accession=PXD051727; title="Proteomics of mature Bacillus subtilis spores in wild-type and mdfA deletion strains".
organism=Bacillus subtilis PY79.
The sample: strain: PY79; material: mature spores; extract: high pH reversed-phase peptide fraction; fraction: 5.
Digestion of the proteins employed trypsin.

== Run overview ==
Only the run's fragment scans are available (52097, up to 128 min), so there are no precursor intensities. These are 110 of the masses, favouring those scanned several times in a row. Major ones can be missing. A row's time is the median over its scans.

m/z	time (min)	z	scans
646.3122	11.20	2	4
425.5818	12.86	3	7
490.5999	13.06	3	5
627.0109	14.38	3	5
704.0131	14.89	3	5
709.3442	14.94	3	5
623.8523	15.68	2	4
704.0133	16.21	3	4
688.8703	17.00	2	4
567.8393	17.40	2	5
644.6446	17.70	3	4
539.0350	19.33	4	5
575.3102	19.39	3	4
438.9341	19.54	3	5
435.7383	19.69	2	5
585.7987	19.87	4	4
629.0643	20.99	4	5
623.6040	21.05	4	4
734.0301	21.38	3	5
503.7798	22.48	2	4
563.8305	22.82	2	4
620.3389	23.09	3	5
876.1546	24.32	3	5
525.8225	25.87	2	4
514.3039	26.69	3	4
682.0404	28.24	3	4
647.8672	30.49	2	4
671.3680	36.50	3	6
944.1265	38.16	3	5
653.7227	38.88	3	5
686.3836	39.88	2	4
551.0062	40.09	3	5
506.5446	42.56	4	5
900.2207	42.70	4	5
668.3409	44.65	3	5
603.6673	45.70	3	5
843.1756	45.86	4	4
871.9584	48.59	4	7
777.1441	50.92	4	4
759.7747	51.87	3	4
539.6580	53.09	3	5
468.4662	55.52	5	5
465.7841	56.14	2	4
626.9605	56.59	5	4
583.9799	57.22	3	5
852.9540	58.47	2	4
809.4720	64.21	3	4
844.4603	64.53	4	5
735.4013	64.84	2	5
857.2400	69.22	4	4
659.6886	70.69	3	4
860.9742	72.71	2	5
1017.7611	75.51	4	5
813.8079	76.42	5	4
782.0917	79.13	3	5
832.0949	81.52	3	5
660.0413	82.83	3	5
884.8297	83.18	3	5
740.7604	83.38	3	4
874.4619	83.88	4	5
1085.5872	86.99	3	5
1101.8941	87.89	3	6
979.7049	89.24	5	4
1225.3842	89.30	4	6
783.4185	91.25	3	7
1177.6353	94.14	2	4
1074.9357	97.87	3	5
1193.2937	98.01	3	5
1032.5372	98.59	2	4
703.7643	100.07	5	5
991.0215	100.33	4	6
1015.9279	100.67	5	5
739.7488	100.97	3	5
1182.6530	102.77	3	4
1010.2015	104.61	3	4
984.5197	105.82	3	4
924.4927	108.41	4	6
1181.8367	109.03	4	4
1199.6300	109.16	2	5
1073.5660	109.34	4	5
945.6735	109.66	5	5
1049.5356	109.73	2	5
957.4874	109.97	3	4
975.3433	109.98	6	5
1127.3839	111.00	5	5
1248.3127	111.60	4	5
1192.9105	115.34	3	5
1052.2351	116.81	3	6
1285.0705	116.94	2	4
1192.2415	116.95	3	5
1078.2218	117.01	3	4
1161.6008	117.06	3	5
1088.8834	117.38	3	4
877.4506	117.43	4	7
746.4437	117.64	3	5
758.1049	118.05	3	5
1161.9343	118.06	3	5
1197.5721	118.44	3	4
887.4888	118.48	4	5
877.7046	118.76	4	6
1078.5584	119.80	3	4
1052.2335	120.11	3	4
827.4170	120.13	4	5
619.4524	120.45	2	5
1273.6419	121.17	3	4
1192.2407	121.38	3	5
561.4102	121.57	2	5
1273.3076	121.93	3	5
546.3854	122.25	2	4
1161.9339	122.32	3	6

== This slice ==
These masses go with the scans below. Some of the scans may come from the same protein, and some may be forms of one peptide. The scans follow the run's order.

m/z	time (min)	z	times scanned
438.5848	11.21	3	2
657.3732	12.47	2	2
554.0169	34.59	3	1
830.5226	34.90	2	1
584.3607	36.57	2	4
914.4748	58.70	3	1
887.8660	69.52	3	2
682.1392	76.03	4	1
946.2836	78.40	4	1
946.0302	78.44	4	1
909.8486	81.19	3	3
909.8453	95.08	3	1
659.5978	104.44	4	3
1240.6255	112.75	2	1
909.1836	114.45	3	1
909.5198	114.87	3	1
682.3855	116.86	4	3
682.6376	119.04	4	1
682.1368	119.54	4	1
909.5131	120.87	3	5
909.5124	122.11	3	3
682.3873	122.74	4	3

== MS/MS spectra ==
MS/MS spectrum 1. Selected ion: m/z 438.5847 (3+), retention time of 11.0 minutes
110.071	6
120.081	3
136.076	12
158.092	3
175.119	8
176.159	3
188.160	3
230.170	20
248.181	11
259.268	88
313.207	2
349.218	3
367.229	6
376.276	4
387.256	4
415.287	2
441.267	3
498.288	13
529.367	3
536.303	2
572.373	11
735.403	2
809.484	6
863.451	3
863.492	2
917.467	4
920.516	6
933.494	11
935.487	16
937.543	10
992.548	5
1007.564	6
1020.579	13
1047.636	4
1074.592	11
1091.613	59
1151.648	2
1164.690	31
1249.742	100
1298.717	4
Potential peptides:
#1 (tmt)-M(ox)QGYGK(tmt)R	fairly confident, 90%
Source protein: Probable spore germination lipoprotein YhcN (yhcN, P54598)
Peak labels: 136.08 [imm. Y] | 158.09 [y1-NH3] | 175.12 [y1] | 230.17 [whole tag] | 441.27 [b2-CH4SO] | 498.29 [b3-CH4SO] | 572.37 [y3-NH3] | 809.48 [y5] | 920.52 [y6-NH3] | 937.54 [y6]

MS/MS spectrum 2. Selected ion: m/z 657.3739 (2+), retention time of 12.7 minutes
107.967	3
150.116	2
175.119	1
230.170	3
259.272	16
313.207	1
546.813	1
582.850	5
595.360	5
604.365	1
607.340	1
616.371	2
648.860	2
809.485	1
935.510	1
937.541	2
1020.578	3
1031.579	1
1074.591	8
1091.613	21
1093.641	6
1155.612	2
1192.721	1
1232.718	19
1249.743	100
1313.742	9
Same neutral mass as scan 1, at another charge, but 2 min later. Shared peaks include scan 1's y1, y5 and y6.
Potential peptides:
#1 (tmt)-M(ox)QGYGK(tmt)R	fairly confident, 90%
Source protein: Probable spore germination lipoprotein YhcN (yhcN, P54598)
Peak labels: 175.12 [y1] | 230.17 [whole tag] | 648.86 [precursor-NH3^2] | 809.49 [y5] | 937.54 [y6] | 1313.74 [precursor]

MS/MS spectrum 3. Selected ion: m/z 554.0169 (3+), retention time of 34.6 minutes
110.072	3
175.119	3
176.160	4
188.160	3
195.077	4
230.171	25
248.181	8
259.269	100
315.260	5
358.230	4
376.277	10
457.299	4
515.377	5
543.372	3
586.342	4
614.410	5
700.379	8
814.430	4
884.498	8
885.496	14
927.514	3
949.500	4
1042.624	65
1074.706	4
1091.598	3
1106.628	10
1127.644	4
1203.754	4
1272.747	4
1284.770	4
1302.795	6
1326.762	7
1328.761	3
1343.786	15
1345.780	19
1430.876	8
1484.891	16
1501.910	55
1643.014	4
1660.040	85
Potential peptides:
#1 (tmt)-GAVENNLK(tmt)K(tmt)	fairly confident, 90%
Source protein: Probable spore germination lipoprotein YhcN (yhcN, P54598)
Peak labels: 230.17 [whole tag] | 358.23 [b2] | 376.28 [y1] | 457.30 [b3] | 586.34 [b4] | 700.38 [b5] | 814.43 [b6] | 927.51 [b7] | 1074.71 [y5] | 1203.75 [y6] | 1284.77 [b8] | 1660.04 [precursor]

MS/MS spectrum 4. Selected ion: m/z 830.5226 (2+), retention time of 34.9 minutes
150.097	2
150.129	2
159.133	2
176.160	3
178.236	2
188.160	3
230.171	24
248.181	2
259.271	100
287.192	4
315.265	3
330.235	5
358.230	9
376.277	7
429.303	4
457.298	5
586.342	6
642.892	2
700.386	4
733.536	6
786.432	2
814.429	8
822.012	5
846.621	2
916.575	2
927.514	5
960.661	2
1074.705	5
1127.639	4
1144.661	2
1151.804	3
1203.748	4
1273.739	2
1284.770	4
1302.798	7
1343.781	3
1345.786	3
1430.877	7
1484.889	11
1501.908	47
The same neutral mass as scan 3, at another charge and at about the same time. Shared peaks include that scan's b4, b5, b6, b7, b8, y1, y5 and y6.
Potential peptides:
#1 (tmt)-GAVENNLK(tmt)K(tmt)	confident, 99%
Source protein: Probable spore germination lipoprotein YhcN (yhcN, P54598)
Peak labels: 230.17 [whole tag] | 287.19 [b1] | 330.24 [a2] | 358.23 [b2] | 376.28 [y1] | 429.30 [a3] | 457.30 [b3] | 586.34 [b4] | 642.89 [b8^2] | 700.39 [b5] | 733.54 [y2] | 786.43 [a6] | 814.43 [b6] | 822.01 [precursor-NH3^2] | 846.62 [y3] | 927.51 [b7] | 960.66 [y4] | 1074.71 [y5] | 1203.75 [y6] | 1284.77 [b8]

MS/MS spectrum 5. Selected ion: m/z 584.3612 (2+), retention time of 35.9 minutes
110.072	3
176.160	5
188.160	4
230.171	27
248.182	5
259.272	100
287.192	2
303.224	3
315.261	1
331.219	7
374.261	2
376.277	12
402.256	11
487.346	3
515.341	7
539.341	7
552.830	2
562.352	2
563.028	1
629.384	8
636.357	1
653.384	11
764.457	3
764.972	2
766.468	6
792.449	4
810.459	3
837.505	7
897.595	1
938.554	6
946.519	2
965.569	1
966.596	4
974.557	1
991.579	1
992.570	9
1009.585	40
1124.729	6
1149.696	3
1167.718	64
Potential peptides: unassigned

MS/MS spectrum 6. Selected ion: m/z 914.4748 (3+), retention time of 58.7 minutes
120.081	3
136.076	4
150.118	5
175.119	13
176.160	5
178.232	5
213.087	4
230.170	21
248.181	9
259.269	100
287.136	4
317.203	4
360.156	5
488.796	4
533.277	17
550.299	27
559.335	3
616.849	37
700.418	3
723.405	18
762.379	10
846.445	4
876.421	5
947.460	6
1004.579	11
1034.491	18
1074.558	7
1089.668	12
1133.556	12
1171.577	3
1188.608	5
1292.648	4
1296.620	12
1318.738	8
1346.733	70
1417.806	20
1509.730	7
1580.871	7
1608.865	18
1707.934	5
Potential peptides:
#1 (tmt)-STDK(tmt)NIDNVYVSANPDFVER	confident, 99%
Source protein: Probable spore germination lipoprotein YhcN (yhcN, P54598)
Peak labels: 120.08 [imm. F] | 136.08 [imm. Y] | 175.12 [y1] | 213.09 [int PD] | 230.17 [whole tag] | 287.14 [y2-NH3] | 317.20 [b1] | 360.16 [int PDF] | 533.28 [b3] | 550.30 [y4] | 559.34 [b6^2] | 616.85 [b7^2] | 700.42 [int DK(tmt)NI] | 723.41 [b9^2] | 762.38 [y6] | 876.42 [y7] | 947.46 [y8] | 1004.58 [b5] | 1034.49 [y9] | 1133.56 [y10] | 1296.62 [y11] | 1318.74 [a8] | 1346.73 [b8] | 1509.73 [y13] | 1580.87 [a10] | 1608.87 [b10] | 1707.93 [b11]

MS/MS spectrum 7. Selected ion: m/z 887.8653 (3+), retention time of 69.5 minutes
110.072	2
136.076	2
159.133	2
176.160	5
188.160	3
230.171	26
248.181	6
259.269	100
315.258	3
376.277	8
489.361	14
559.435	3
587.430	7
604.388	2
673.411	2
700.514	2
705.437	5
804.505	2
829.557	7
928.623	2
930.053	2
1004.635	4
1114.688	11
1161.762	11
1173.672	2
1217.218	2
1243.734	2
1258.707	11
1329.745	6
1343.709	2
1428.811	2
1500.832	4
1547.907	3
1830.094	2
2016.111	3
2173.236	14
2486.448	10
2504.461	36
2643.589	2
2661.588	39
Potential peptides:
#1 (tmt)-K(tmt)LEVADEAADK(tmt)VTDLK(tmt)	confident, 99%
Source protein: Probable spore germination lipoprotein YhcN (yhcN, P54598)
Peak labels: 230.17 [whole tag] | 376.28 [y1] | 489.36 [y2] | 559.44 [a1] | 587.43 [b1] | 604.39 [y3] | 673.41 [int DK(tmt)VT] | 700.51 [b2] | 705.44 [y4] | 804.51 [y5] | 829.56 [b3] | 928.62 [b4] | 1114.69 [b6] | 1161.76 [y6] | 1243.73 [b7] | 1500.83 [b10] | 1547.91 [y10] | 2173.24 [b14] | 2661.59 [precursor]

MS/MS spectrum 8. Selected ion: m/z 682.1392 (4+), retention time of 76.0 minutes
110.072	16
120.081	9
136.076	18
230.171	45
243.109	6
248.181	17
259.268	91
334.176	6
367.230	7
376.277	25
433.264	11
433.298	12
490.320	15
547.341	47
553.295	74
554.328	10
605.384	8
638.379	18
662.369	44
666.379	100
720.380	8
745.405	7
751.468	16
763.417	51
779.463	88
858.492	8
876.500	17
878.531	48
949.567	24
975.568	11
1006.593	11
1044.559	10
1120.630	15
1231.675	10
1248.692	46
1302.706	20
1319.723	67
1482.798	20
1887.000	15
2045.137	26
Potential peptides:
#1 (tmt)-HADIIVAGNQAYVAVVLTNGNK(tmt)	confident, 99%
Source protein: Probable spore germination lipoprotein YhcN (yhcN, P54598)
Peak labels: 110.07 [imm. H] | 136.08 [imm. Y] | 230.17 [whole tag] | 243.11 [int NQ] | 334.18 [int AYV] | 367.23 [b1] | 376.28 [y1] | 490.32 [y2] | 547.34 [y3] | 553.30 [b3] | 638.38 [a4] | 666.38 [b4] | 745.41 [y5-NH3] | 751.47 [a5] | 779.46 [b5] | 858.49 [y6-NH3] | 878.53 [b6] | 949.57 [b7] | 1006.59 [b8] | 1120.63 [b9] | 1231.68 [b10-NH3] | 1248.69 [b10] | 1302.71 [b11-NH3] | 1319.72 [b11] | 1482.80 [b12]

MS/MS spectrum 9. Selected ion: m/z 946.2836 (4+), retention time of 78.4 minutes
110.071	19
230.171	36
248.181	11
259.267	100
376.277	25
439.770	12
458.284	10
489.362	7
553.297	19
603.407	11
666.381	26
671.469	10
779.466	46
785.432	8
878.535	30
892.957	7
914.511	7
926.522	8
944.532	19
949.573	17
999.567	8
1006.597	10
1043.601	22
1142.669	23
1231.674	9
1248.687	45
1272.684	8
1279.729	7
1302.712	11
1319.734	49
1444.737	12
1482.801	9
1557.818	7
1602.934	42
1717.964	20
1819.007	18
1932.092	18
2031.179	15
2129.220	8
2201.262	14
Potential peptides:
#1 (tmt)-HADIIVAGNQAYVAVVLTN(deam)GNK(tmt)GAVEN(deam)NLK(tmt)	tentative, 50%
#2 (tmt)-HADIIVAGNQAYVAVVLTN(deam)GN(deam)K(tmt)GAVENNLK(tmt)	tentative, 45%
The fragments leave the site open.
Source protein: Probable spore germination lipoprotein YhcN (yhcN, P54598)
Peak labels under the best match: 110.07 [imm. H] | 230.17 [whole tag] | 376.28 [y1] | 439.77 [b6^2] | 489.36 [y2] | 553.30 [b3] | 603.41 [y3] | 666.38 [b4] | 779.47 [b5] | 878.54 [b6] | 949.57 [b7] | 999.57 [y7-H2O] | 1006.60 [b8] | 1231.67 [b10-NH3] | 1248.69 [b10] | 1302.71 [b11-NH3] | 1319.73 [b11] | 1482.80 [b12] | 1602.93 [y11] | 1717.96 [y12] | 1819.01 [y13] | 1932.09 [y14] | 2031.18 [y15] | 2201.26 [y17]

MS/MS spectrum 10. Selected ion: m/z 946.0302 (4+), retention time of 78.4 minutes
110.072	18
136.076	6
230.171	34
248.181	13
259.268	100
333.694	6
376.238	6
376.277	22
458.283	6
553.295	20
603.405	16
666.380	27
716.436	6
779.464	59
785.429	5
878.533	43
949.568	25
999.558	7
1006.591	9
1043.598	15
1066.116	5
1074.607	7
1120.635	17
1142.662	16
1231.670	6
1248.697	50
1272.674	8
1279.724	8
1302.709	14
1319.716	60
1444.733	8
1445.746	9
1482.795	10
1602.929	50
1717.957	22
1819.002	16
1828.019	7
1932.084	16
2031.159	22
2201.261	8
Relative to scan 8, the neutral mass is about 1055.56 Da heavier. The peaks in common include that scan's b5, b6, b7, b8, b9, b10, b12 and y1. Shifted by that mass: that scan's y3 to 1602.93 (y11 here).
Potential peptides:
#1 (tmt)-HADIIVAGNQAYVAVVLTNGNK(tmt)GAVEN(deam)NLK(tmt)	fairly confident, 90%
Source protein: Probable spore germination lipoprotein YhcN (yhcN, P54598)
Peak labels: 110.07 [imm. H] | 136.08 [imm. Y] | 230.17 [whole tag] | 333.69 [b4^2] | 376.28 [y1] | 553.30 [b3] | 603.41 [y3] | 666.38 [b4] | 716.44 [y9^2] | 779.46 [b5] | 878.53 [b6] | 949.57 [b7] | 1006.59 [b8] | 1074.61 [y8] | 1120.64 [b9] | 1231.67 [b10-NH3] | 1248.70 [b10] | 1302.71 [b11-NH3] | 1482.80 [b12] | 1602.93 [y11]

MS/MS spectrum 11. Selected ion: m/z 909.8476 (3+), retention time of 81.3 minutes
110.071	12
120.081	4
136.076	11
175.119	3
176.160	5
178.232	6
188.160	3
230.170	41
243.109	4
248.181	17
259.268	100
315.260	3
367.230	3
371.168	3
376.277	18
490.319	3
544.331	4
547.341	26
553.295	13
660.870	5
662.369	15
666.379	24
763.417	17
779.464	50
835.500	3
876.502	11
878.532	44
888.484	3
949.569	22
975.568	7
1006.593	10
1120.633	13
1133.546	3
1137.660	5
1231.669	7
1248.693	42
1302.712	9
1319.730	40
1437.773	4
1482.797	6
Potential peptides:
#1 (tmt)-HADIIVAGNQAYVAVVLTN(deam)GNK(tmt) picked at isotope +1	fairly confident, 90%
Source protein: Probable spore germination lipoprotein YhcN (yhcN, P54598)
Peak labels: 110.07 [imm. H] | 136.08 [imm. Y] | 230.17 [whole tag] | 243.11 [int NQ] | 367.23 [b1] | 371.17 [int AGNQ] | 376.28 [y1] | 490.32 [y2] | 547.34 [y3] | 553.30 [b3] | 662.37 [y4] | 666.38 [b4] | 763.42 [y5] | 779.46 [b5] | 876.50 [y6] | 878.53 [b6] | 949.57 [b7] | 975.57 [y7] | 1006.59 [b8] | 1120.63 [b9] | 1231.67 [b10-NH3] | 1248.69 [b10] | 1302.71 [b11-NH3] | 1319.73 [b11] | 1482.80 [b12]

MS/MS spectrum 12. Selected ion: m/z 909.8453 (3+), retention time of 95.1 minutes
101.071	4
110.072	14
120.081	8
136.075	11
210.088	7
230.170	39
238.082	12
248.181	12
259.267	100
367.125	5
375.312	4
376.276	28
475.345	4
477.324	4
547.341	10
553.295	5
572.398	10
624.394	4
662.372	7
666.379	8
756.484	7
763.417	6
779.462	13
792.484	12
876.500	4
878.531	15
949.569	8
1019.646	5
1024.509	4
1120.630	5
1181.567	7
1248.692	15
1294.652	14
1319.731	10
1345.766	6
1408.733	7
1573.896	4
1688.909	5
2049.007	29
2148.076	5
Potential peptides:
#1 (tmt)-HADIIVAGNQAYVAVVLTN(deam)GNK(tmt) picked at isotope +1	fairly confident, 90%
Source protein: Probable spore germination lipoprotein YhcN (yhcN, P54598)
Peak labels: 101.07 [imm. Q] | 110.07 [imm. H] | 136.08 [imm. Y] | 230.17 [whole tag] | 376.28 [y1] | 547.34 [y3] | 553.30 [b3] | 662.37 [y4] | 666.38 [b4] | 763.42 [y5] | 779.46 [b5] | 876.50 [y6] | 878.53 [b6] | 949.57 [b7] | 1120.63 [b9] | 1248.69 [b10] | 1319.73 [b11]

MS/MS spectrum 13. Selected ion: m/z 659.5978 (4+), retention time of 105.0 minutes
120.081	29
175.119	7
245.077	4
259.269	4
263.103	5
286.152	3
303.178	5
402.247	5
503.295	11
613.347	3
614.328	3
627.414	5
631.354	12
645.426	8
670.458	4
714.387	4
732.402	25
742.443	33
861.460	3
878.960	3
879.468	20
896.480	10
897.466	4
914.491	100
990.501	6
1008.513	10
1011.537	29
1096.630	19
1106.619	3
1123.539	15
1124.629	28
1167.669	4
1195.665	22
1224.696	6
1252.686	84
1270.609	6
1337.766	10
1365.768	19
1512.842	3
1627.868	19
Potential peptides:
#1 (tmt)-RIQN(deam)GDPIAGLFDEFTQTVQR	confident, 98%
Source protein: Probable spore germination lipoprotein YhcN (yhcN, P54598)
Peak labels: 120.08 [imm. F] | 175.12 [y1] | 245.08 [int DE] | 263.10 [int FD] | 286.15 [y2-NH3] | 303.18 [y2] | 402.25 [y3] | 503.30 [y4] | 613.35 [y5-H2O] | 614.33 [y5-NH3] | 627.41 [b3] | 631.35 [y5] | 714.39 [y6-H2O] | 732.40 [y6] | 742.44 [b4] | 878.96 [b14^2] | 879.47 [y7] | 896.48 [b6-H2O] | 897.47 [b6-NH3] | 914.49 [b6] | 990.50 [y8-H2O] | 1008.51 [y8] | 1011.54 [b7] | 1096.63 [a8] | 1106.62 [b8-H2O] | 1123.54 [y9] | 1124.63 [b8] | 1167.67 [a9] | 1195.67 [b9] | 1224.70 [a10] | 1252.69 [b10] | 1270.61 [y10] | 1365.77 [b11] | 1512.84 [b12] | 1627.87 [b13]

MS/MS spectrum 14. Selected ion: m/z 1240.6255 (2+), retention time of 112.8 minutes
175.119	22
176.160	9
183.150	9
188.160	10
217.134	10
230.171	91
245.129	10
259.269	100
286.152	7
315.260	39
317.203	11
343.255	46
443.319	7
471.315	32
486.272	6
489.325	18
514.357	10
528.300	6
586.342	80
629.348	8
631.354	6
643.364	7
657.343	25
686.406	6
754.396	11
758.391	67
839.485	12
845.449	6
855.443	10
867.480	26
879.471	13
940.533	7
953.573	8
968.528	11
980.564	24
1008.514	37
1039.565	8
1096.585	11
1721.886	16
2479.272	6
Potential peptides:
#1 (tmt)-IQN(deam)GDPIAGLFDEFTQTVQR picked at isotope +1	fairly confident, 90%
Source protein: Probable spore germination lipoprotein YhcN (yhcN, P54598)
Peak labels: 175.12 [y1] | 230.17 [whole tag] | 286.15 [y2-NH3] | 315.26 [a1] | 343.26 [b1] | 443.32 [a2] | 471.32 [b2] | 486.27 [y4-NH3] | 586.34 [b3] | 631.35 [y5] | 643.36 [b4] | 758.39 [b5] | 855.44 [b6] | 879.47 [y7] | 940.53 [a7] | 968.53 [b7] | 1008.51 [y8] | 1039.57 [b8] | 1096.59 [b9] | 1721.89 [y15] | 2479.27 [precursor]

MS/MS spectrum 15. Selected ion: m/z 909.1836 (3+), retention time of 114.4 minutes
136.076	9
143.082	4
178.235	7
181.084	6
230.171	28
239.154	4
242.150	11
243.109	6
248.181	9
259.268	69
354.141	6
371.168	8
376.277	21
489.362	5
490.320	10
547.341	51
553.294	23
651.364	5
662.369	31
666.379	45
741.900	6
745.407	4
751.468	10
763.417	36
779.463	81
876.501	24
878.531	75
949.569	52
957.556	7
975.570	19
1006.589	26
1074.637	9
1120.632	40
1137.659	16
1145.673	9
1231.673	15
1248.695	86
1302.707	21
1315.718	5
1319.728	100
Same neutral mass as scan 8, in a different charge state, but 38 min later. Recurring here: that scan's b7, b8, b9, b10, b11, y1, y2 and y3.
Potential peptides:
#1 (tmt)-HADIIVAGNQAYVAVVLTNGNK(tmt)	confident, 99%
Source protein: Probable spore germination lipoprotein YhcN (yhcN, P54598)
Peak labels: 136.08 [imm. Y] | 230.17 [whole tag] | 243.11 [int NQ] | 371.17 [int AGNQ] | 376.28 [y1] | 490.32 [y2] | 547.34 [y3] | 553.29 [b3] | 651.36 [b11-H2O^2] | 666.38 [b4] | 741.90 [b12^2] | 745.41 [y5-NH3] | 751.47 [a5] | 779.46 [b5] | 878.53 [b6] | 949.57 [b7] | 957.56 [y7-NH3] | 1006.59 [b8] | 1120.63 [b9] | 1231.67 [b10-NH3] | 1248.70 [b10] | 1302.71 [b11-NH3] | 1319.73 [b11]

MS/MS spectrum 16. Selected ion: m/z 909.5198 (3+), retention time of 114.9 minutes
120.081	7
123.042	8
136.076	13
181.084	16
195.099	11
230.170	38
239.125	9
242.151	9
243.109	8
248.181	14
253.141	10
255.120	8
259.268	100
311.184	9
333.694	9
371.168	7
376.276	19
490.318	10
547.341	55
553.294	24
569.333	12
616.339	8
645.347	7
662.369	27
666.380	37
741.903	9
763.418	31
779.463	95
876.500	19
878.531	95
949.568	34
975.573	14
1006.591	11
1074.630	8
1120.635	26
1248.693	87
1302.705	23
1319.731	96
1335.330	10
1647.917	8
Compared with scan 15, the neutral mass is about 1.01 Da heavier. The peaks in common include scan 15's b8, b9, b10, b11, b12^2, y1, y2 and y3.
Potential peptides:
#1 (tmt)-HADIIVAGNQAYVAVVLTN(deam)GNK(tmt)	fairly confident, 90%
Source protein: Probable spore germination lipoprotein YhcN (yhcN, P54598)
Peak labels: 136.08 [imm. Y] | 230.17 [whole tag] | 243.11 [int NQ] | 333.69 [b4^2] | 371.17 [int AGNQ] | 376.28 [y1] | 490.32 [y2] | 547.34 [y3] | 553.29 [b3] | 616.34 [b10-NH3^2] | 645.35 [y4-NH3] | 662.37 [y4] | 666.38 [b4] | 741.90 [b12^2] | 763.42 [y5] | 779.46 [b5] | 876.50 [y6] | 878.53 [b6] | 949.57 [b7] | 975.57 [y7] | 1006.59 [b8] | 1074.63 [y8] | 1120.64 [b9] | 1248.69 [b10] | 1302.71 [b11-NH3] | 1319.73 [b11]

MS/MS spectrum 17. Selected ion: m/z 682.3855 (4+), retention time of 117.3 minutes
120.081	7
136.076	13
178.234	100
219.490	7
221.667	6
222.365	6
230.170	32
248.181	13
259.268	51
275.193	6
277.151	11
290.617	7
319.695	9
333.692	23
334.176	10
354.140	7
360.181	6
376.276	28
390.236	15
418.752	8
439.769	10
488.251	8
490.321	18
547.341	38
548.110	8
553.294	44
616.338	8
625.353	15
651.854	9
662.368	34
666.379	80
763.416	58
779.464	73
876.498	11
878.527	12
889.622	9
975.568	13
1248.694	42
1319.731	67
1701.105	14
Same neutral mass as scan 16, in a different charge state, but 2 min later. Recurring here: that scan's b11, y1, y2, y3, y4, y5, y6 and y7.
Potential peptides:
#1 (tmt)-HADIIVAGNQAYVAVVLTN(deam)GNK(tmt)	confident, 99%
Source protein: Probable spore germination lipoprotein YhcN (yhcN, P54598)
Peak labels: 136.08 [imm. Y] | 230.17 [whole tag] | 277.15 [b3^2] | 333.69 [b4^2] | 334.18 [int AYV] | 376.28 [y1] | 390.24 [b5^2] | 439.77 [b6^2] | 490.32 [y2] | 547.34 [y3] | 553.29 [b3] | 616.34 [b10-NH3^2] | 651.85 [b11-NH3^2] | 662.37 [y4] | 666.38 [b4] | 763.42 [y5] | 779.46 [b5] | 876.50 [y6] | 878.53 [b6] | 975.57 [y7] | 1248.69 [b10] | 1319.73 [b11]

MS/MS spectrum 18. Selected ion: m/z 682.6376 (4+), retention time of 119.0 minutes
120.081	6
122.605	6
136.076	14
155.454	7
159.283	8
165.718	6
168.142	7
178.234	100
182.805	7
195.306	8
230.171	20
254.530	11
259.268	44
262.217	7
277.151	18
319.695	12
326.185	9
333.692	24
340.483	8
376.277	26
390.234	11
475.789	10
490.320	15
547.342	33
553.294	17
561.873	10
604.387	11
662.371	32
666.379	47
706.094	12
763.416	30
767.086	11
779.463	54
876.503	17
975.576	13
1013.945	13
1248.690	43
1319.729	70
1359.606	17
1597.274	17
Potential peptides:
#1 (tmt)-HADIIVAGNQAYVAVVLTN(deam)GNK(tmt) picked at isotope +1	fairly confident, 90%
Source protein: Probable spore germination lipoprotein YhcN (yhcN, P54598)
Peak labels: 136.08 [imm. Y] | 230.17 [whole tag] | 277.15 [b3^2] | 333.69 [b4^2] | 376.28 [y1] | 390.23 [b5^2] | 490.32 [y2] | 547.34 [y3] | 553.29 [b3] | 662.37 [y4] | 666.38 [b4] | 763.42 [y5] | 779.46 [b5] | 876.50 [y6] | 975.58 [y7] | 1248.69 [b10] | 1319.73 [b11]

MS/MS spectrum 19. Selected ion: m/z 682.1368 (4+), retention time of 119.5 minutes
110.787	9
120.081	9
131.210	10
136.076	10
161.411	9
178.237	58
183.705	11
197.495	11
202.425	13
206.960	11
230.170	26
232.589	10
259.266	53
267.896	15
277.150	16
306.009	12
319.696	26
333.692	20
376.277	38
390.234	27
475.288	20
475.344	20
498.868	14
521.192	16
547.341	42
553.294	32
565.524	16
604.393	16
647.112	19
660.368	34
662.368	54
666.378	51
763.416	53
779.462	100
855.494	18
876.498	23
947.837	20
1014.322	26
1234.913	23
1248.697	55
The same precursor as scan 8, but 44 min later. The peaks in common include that scan's b3, b4, b5, b10, y1 and y3.
Potential peptides:
#1 (tmt)-HADIIVAGNQAYVAVVLTNGNK(tmt)	fairly confident, 90%
Source protein: Probable spore germination lipoprotein YhcN (yhcN, P54598)
Peak labels: 136.08 [imm. Y] | 230.17 [whole tag] | 277.15 [b3^2] | 333.69 [b4^2] | 376.28 [y1] | 390.23 [b5^2] | 475.29 [b7^2] | 547.34 [y3] | 553.29 [b3] | 660.37 [b11^2] | 666.38 [b4] | 779.46 [b5] | 1248.70 [b10]

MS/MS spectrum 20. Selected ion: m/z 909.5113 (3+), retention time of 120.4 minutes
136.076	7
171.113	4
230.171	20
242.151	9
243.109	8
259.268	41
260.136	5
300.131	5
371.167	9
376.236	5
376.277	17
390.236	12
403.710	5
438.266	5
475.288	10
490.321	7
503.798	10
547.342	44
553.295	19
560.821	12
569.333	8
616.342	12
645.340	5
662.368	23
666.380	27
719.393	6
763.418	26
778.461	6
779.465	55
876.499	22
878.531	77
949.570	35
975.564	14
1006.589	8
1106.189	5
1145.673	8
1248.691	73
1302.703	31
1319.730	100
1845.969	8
The same neutral mass as scan 17, in a different charge state, but 3 min later. Shared peaks include that scan's b11, y1, y2, y3, y4, y5, y6 and y7.
Potential peptides:
#1 (tmt)-HADIIVAGNQAYVAVVLTN(deam)GNK(tmt)	confident, 99%
Source protein: Probable spore germination lipoprotein YhcN (yhcN, P54598)
Peak labels: 136.08 [imm. Y] | 171.11 [int VA] | 230.17 [whole tag] | 243.11 [int NQ] | 300.13 [int GNQ] | 371.17 [int AGNQ] | 376.28 [y1] | 390.24 [b5^2] | 438.27 [b2] | 475.29 [b7^2] | 490.32 [y2] | 503.80 [b8^2] | 547.34 [y3] | 553.30 [b3] | 560.82 [b9^2] | 616.34 [b10-NH3^2] | 645.34 [y4-NH3] | 662.37 [y4] | 666.38 [b4] | 763.42 [y5] | 779.47 [b5] | 876.50 [y6] | 878.53 [b6] | 949.57 [b7] | 975.56 [y7] | 1006.59 [b8] | 1145.67 [y9] | 1248.69 [b10] | 1302.70 [b11-NH3] | 1319.73 [b11]

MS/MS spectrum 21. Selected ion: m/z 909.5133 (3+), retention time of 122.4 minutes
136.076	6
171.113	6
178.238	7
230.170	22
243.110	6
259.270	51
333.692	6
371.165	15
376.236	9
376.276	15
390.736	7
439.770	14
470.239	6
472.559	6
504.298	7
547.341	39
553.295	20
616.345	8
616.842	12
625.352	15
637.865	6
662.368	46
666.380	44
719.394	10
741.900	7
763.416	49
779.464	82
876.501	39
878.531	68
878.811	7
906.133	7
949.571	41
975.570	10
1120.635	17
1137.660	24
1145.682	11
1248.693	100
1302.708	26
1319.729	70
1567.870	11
The same neutral mass as scan 17, at another charge, but 5 min later. The peaks in common include that scan's b10, b11, y1, y3, y4, y5, y6 and y7.
Potential peptides:
#1 (tmt)-HADIIVAGNQAYVAVVLTN(deam)GNK(tmt)	confident, 99%
Source protein: Probable spore germination lipoprotein YhcN (yhcN, P54598)
Peak labels: 136.08 [imm. Y] | 171.11 [int VA] | 230.17 [whole tag] | 243.11 [int NQ] | 333.69 [b4^2] | 371.17 [int AGNQ] | 376.28 [y1] | 439.77 [b6^2] | 547.34 [y3] | 553.30 [b3] | 662.37 [y4] | 666.38 [b4] | 741.90 [b12^2] | 763.42 [y5] | 779.46 [b5] | 876.50 [y6] | 878.53 [b6] | 949.57 [b7] | 975.57 [y7] | 1120.64 [b9] | 1145.68 [y9] | 1248.69 [b10] | 1302.71 [b11-NH3] | 1319.73 [b11]

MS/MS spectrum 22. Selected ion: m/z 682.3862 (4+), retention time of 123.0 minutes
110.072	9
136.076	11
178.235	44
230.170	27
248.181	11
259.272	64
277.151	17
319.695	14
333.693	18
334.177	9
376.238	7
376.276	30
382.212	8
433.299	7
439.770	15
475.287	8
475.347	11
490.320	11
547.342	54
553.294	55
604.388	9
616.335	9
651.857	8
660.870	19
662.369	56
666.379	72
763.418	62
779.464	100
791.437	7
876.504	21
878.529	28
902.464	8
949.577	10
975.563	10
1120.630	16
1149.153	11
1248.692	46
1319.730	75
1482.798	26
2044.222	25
The same neutral mass as scan 21, in a different charge state. Shared peaks include scan 21's b10, b11, y1, y3, y4, y5, y6 and y7.
Potential peptides:
#1 (tmt)-HADIIVAGNQAYVAVVLTN(deam)GNK(tmt)	confident, 99%
Source protein: Probable spore germination lipoprotein YhcN (yhcN, P54598)
Peak labels: 110.07 [imm. H] | 136.08 [imm. Y] | 230.17 [whole tag] | 277.15 [b3^2] | 333.69 [b4^2] | 334.18 [int AYV] | 376.28 [y1] | 382.21 [y5^2] | 439.77 [b6^2] | 475.29 [b7^2] | 490.32 [y2] | 547.34 [y3] | 553.29 [b3] | 616.34 [b10-NH3^2] | 651.86 [b11-NH3^2] | 662.37 [y4] | 666.38 [b4] | 763.42 [y5] | 779.46 [b5] | 791.44 [b13^2] | 876.50 [y6] | 878.53 [b6] | 949.58 [b7] | 975.56 [y7] | 1120.63 [b9] | 1248.69 [b10] | 1319.73 [b11] | 1482.80 [b12]

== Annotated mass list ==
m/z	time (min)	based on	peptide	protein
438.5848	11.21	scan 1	(tmt)-M(ox)QGYGK(tmt)R	yhcN
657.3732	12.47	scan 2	(tmt)-M(ox)QGYGK(tmt)R	yhcN
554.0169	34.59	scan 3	(tmt)-GAVENNLK(tmt)K(tmt)	yhcN
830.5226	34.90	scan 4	(tmt)-GAVENNLK(tmt)K(tmt)	yhcN
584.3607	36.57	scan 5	not assigned	-
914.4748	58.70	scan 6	(tmt)-STDK(tmt)NIDNVYVSANPDFVER	yhcN
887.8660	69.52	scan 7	(tmt)-K(tmt)LEVADEAADK(tmt)VTDLK(tmt)	yhcN
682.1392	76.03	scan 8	(tmt)-HADIIVAGNQAYVAVVLTNGNK(tmt)	yhcN
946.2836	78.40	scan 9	(tmt)-HADIIVAGNQAYVAVVLTN(deam)GNK(tmt)GAVEN(deam)NLK(tmt) (site uncertain)	yhcN
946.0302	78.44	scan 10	(tmt)-HADIIVAGNQAYVAVVLTNGNK(tmt)GAVEN(deam)NLK(tmt)	yhcN
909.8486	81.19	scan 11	(tmt)-HADIIVAGNQAYVAVVLTN(deam)GNK(tmt) picked at isotope +1	yhcN
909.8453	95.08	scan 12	(tmt)-HADIIVAGNQAYVAVVLTN(deam)GNK(tmt) picked at isotope +1	yhcN
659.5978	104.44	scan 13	(tmt)-RIQN(deam)GDPIAGLFDEFTQTVQR	yhcN
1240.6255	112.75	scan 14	(tmt)-IQN(deam)GDPIAGLFDEFTQTVQR picked at isotope +1	yhcN
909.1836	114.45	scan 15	(tmt)-HADIIVAGNQAYVAVVLTNGNK(tmt)	yhcN
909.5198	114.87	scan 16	(tmt)-HADIIVAGNQAYVAVVLTN(deam)GNK(tmt)	yhcN
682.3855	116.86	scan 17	(tmt)-HADIIVAGNQAYVAVVLTN(deam)GNK(tmt)	yhcN
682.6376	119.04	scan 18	(tmt)-HADIIVAGNQAYVAVVLTN(deam)GNK(tmt) picked at isotope +1	yhcN
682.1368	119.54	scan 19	(tmt)-HADIIVAGNQAYVAVVLTNGNK(tmt)	yhcN
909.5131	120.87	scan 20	(tmt)-HADIIVAGNQAYVAVVLTN(deam)GNK(tmt)	yhcN
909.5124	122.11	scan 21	(tmt)-HADIIVAGNQAYVAVVLTN(deam)GNK(tmt)	yhcN
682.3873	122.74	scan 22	(tmt)-HADIIVAGNQAYVAVVLTN(deam)GNK(tmt)	yhcN

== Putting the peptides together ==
- Scans 1, 2, 3, 4, 6, 7, 8, 9, 10, 11, 12, 13, 14, 15, 16, 17, 18, 19, 20, 21 and 22: 8 peptides of Probable spore germination lipoprotein YhcN (yhcN, P54598). These scans cover residues 80-95, 99-129 and 137-183 of its 189 residues.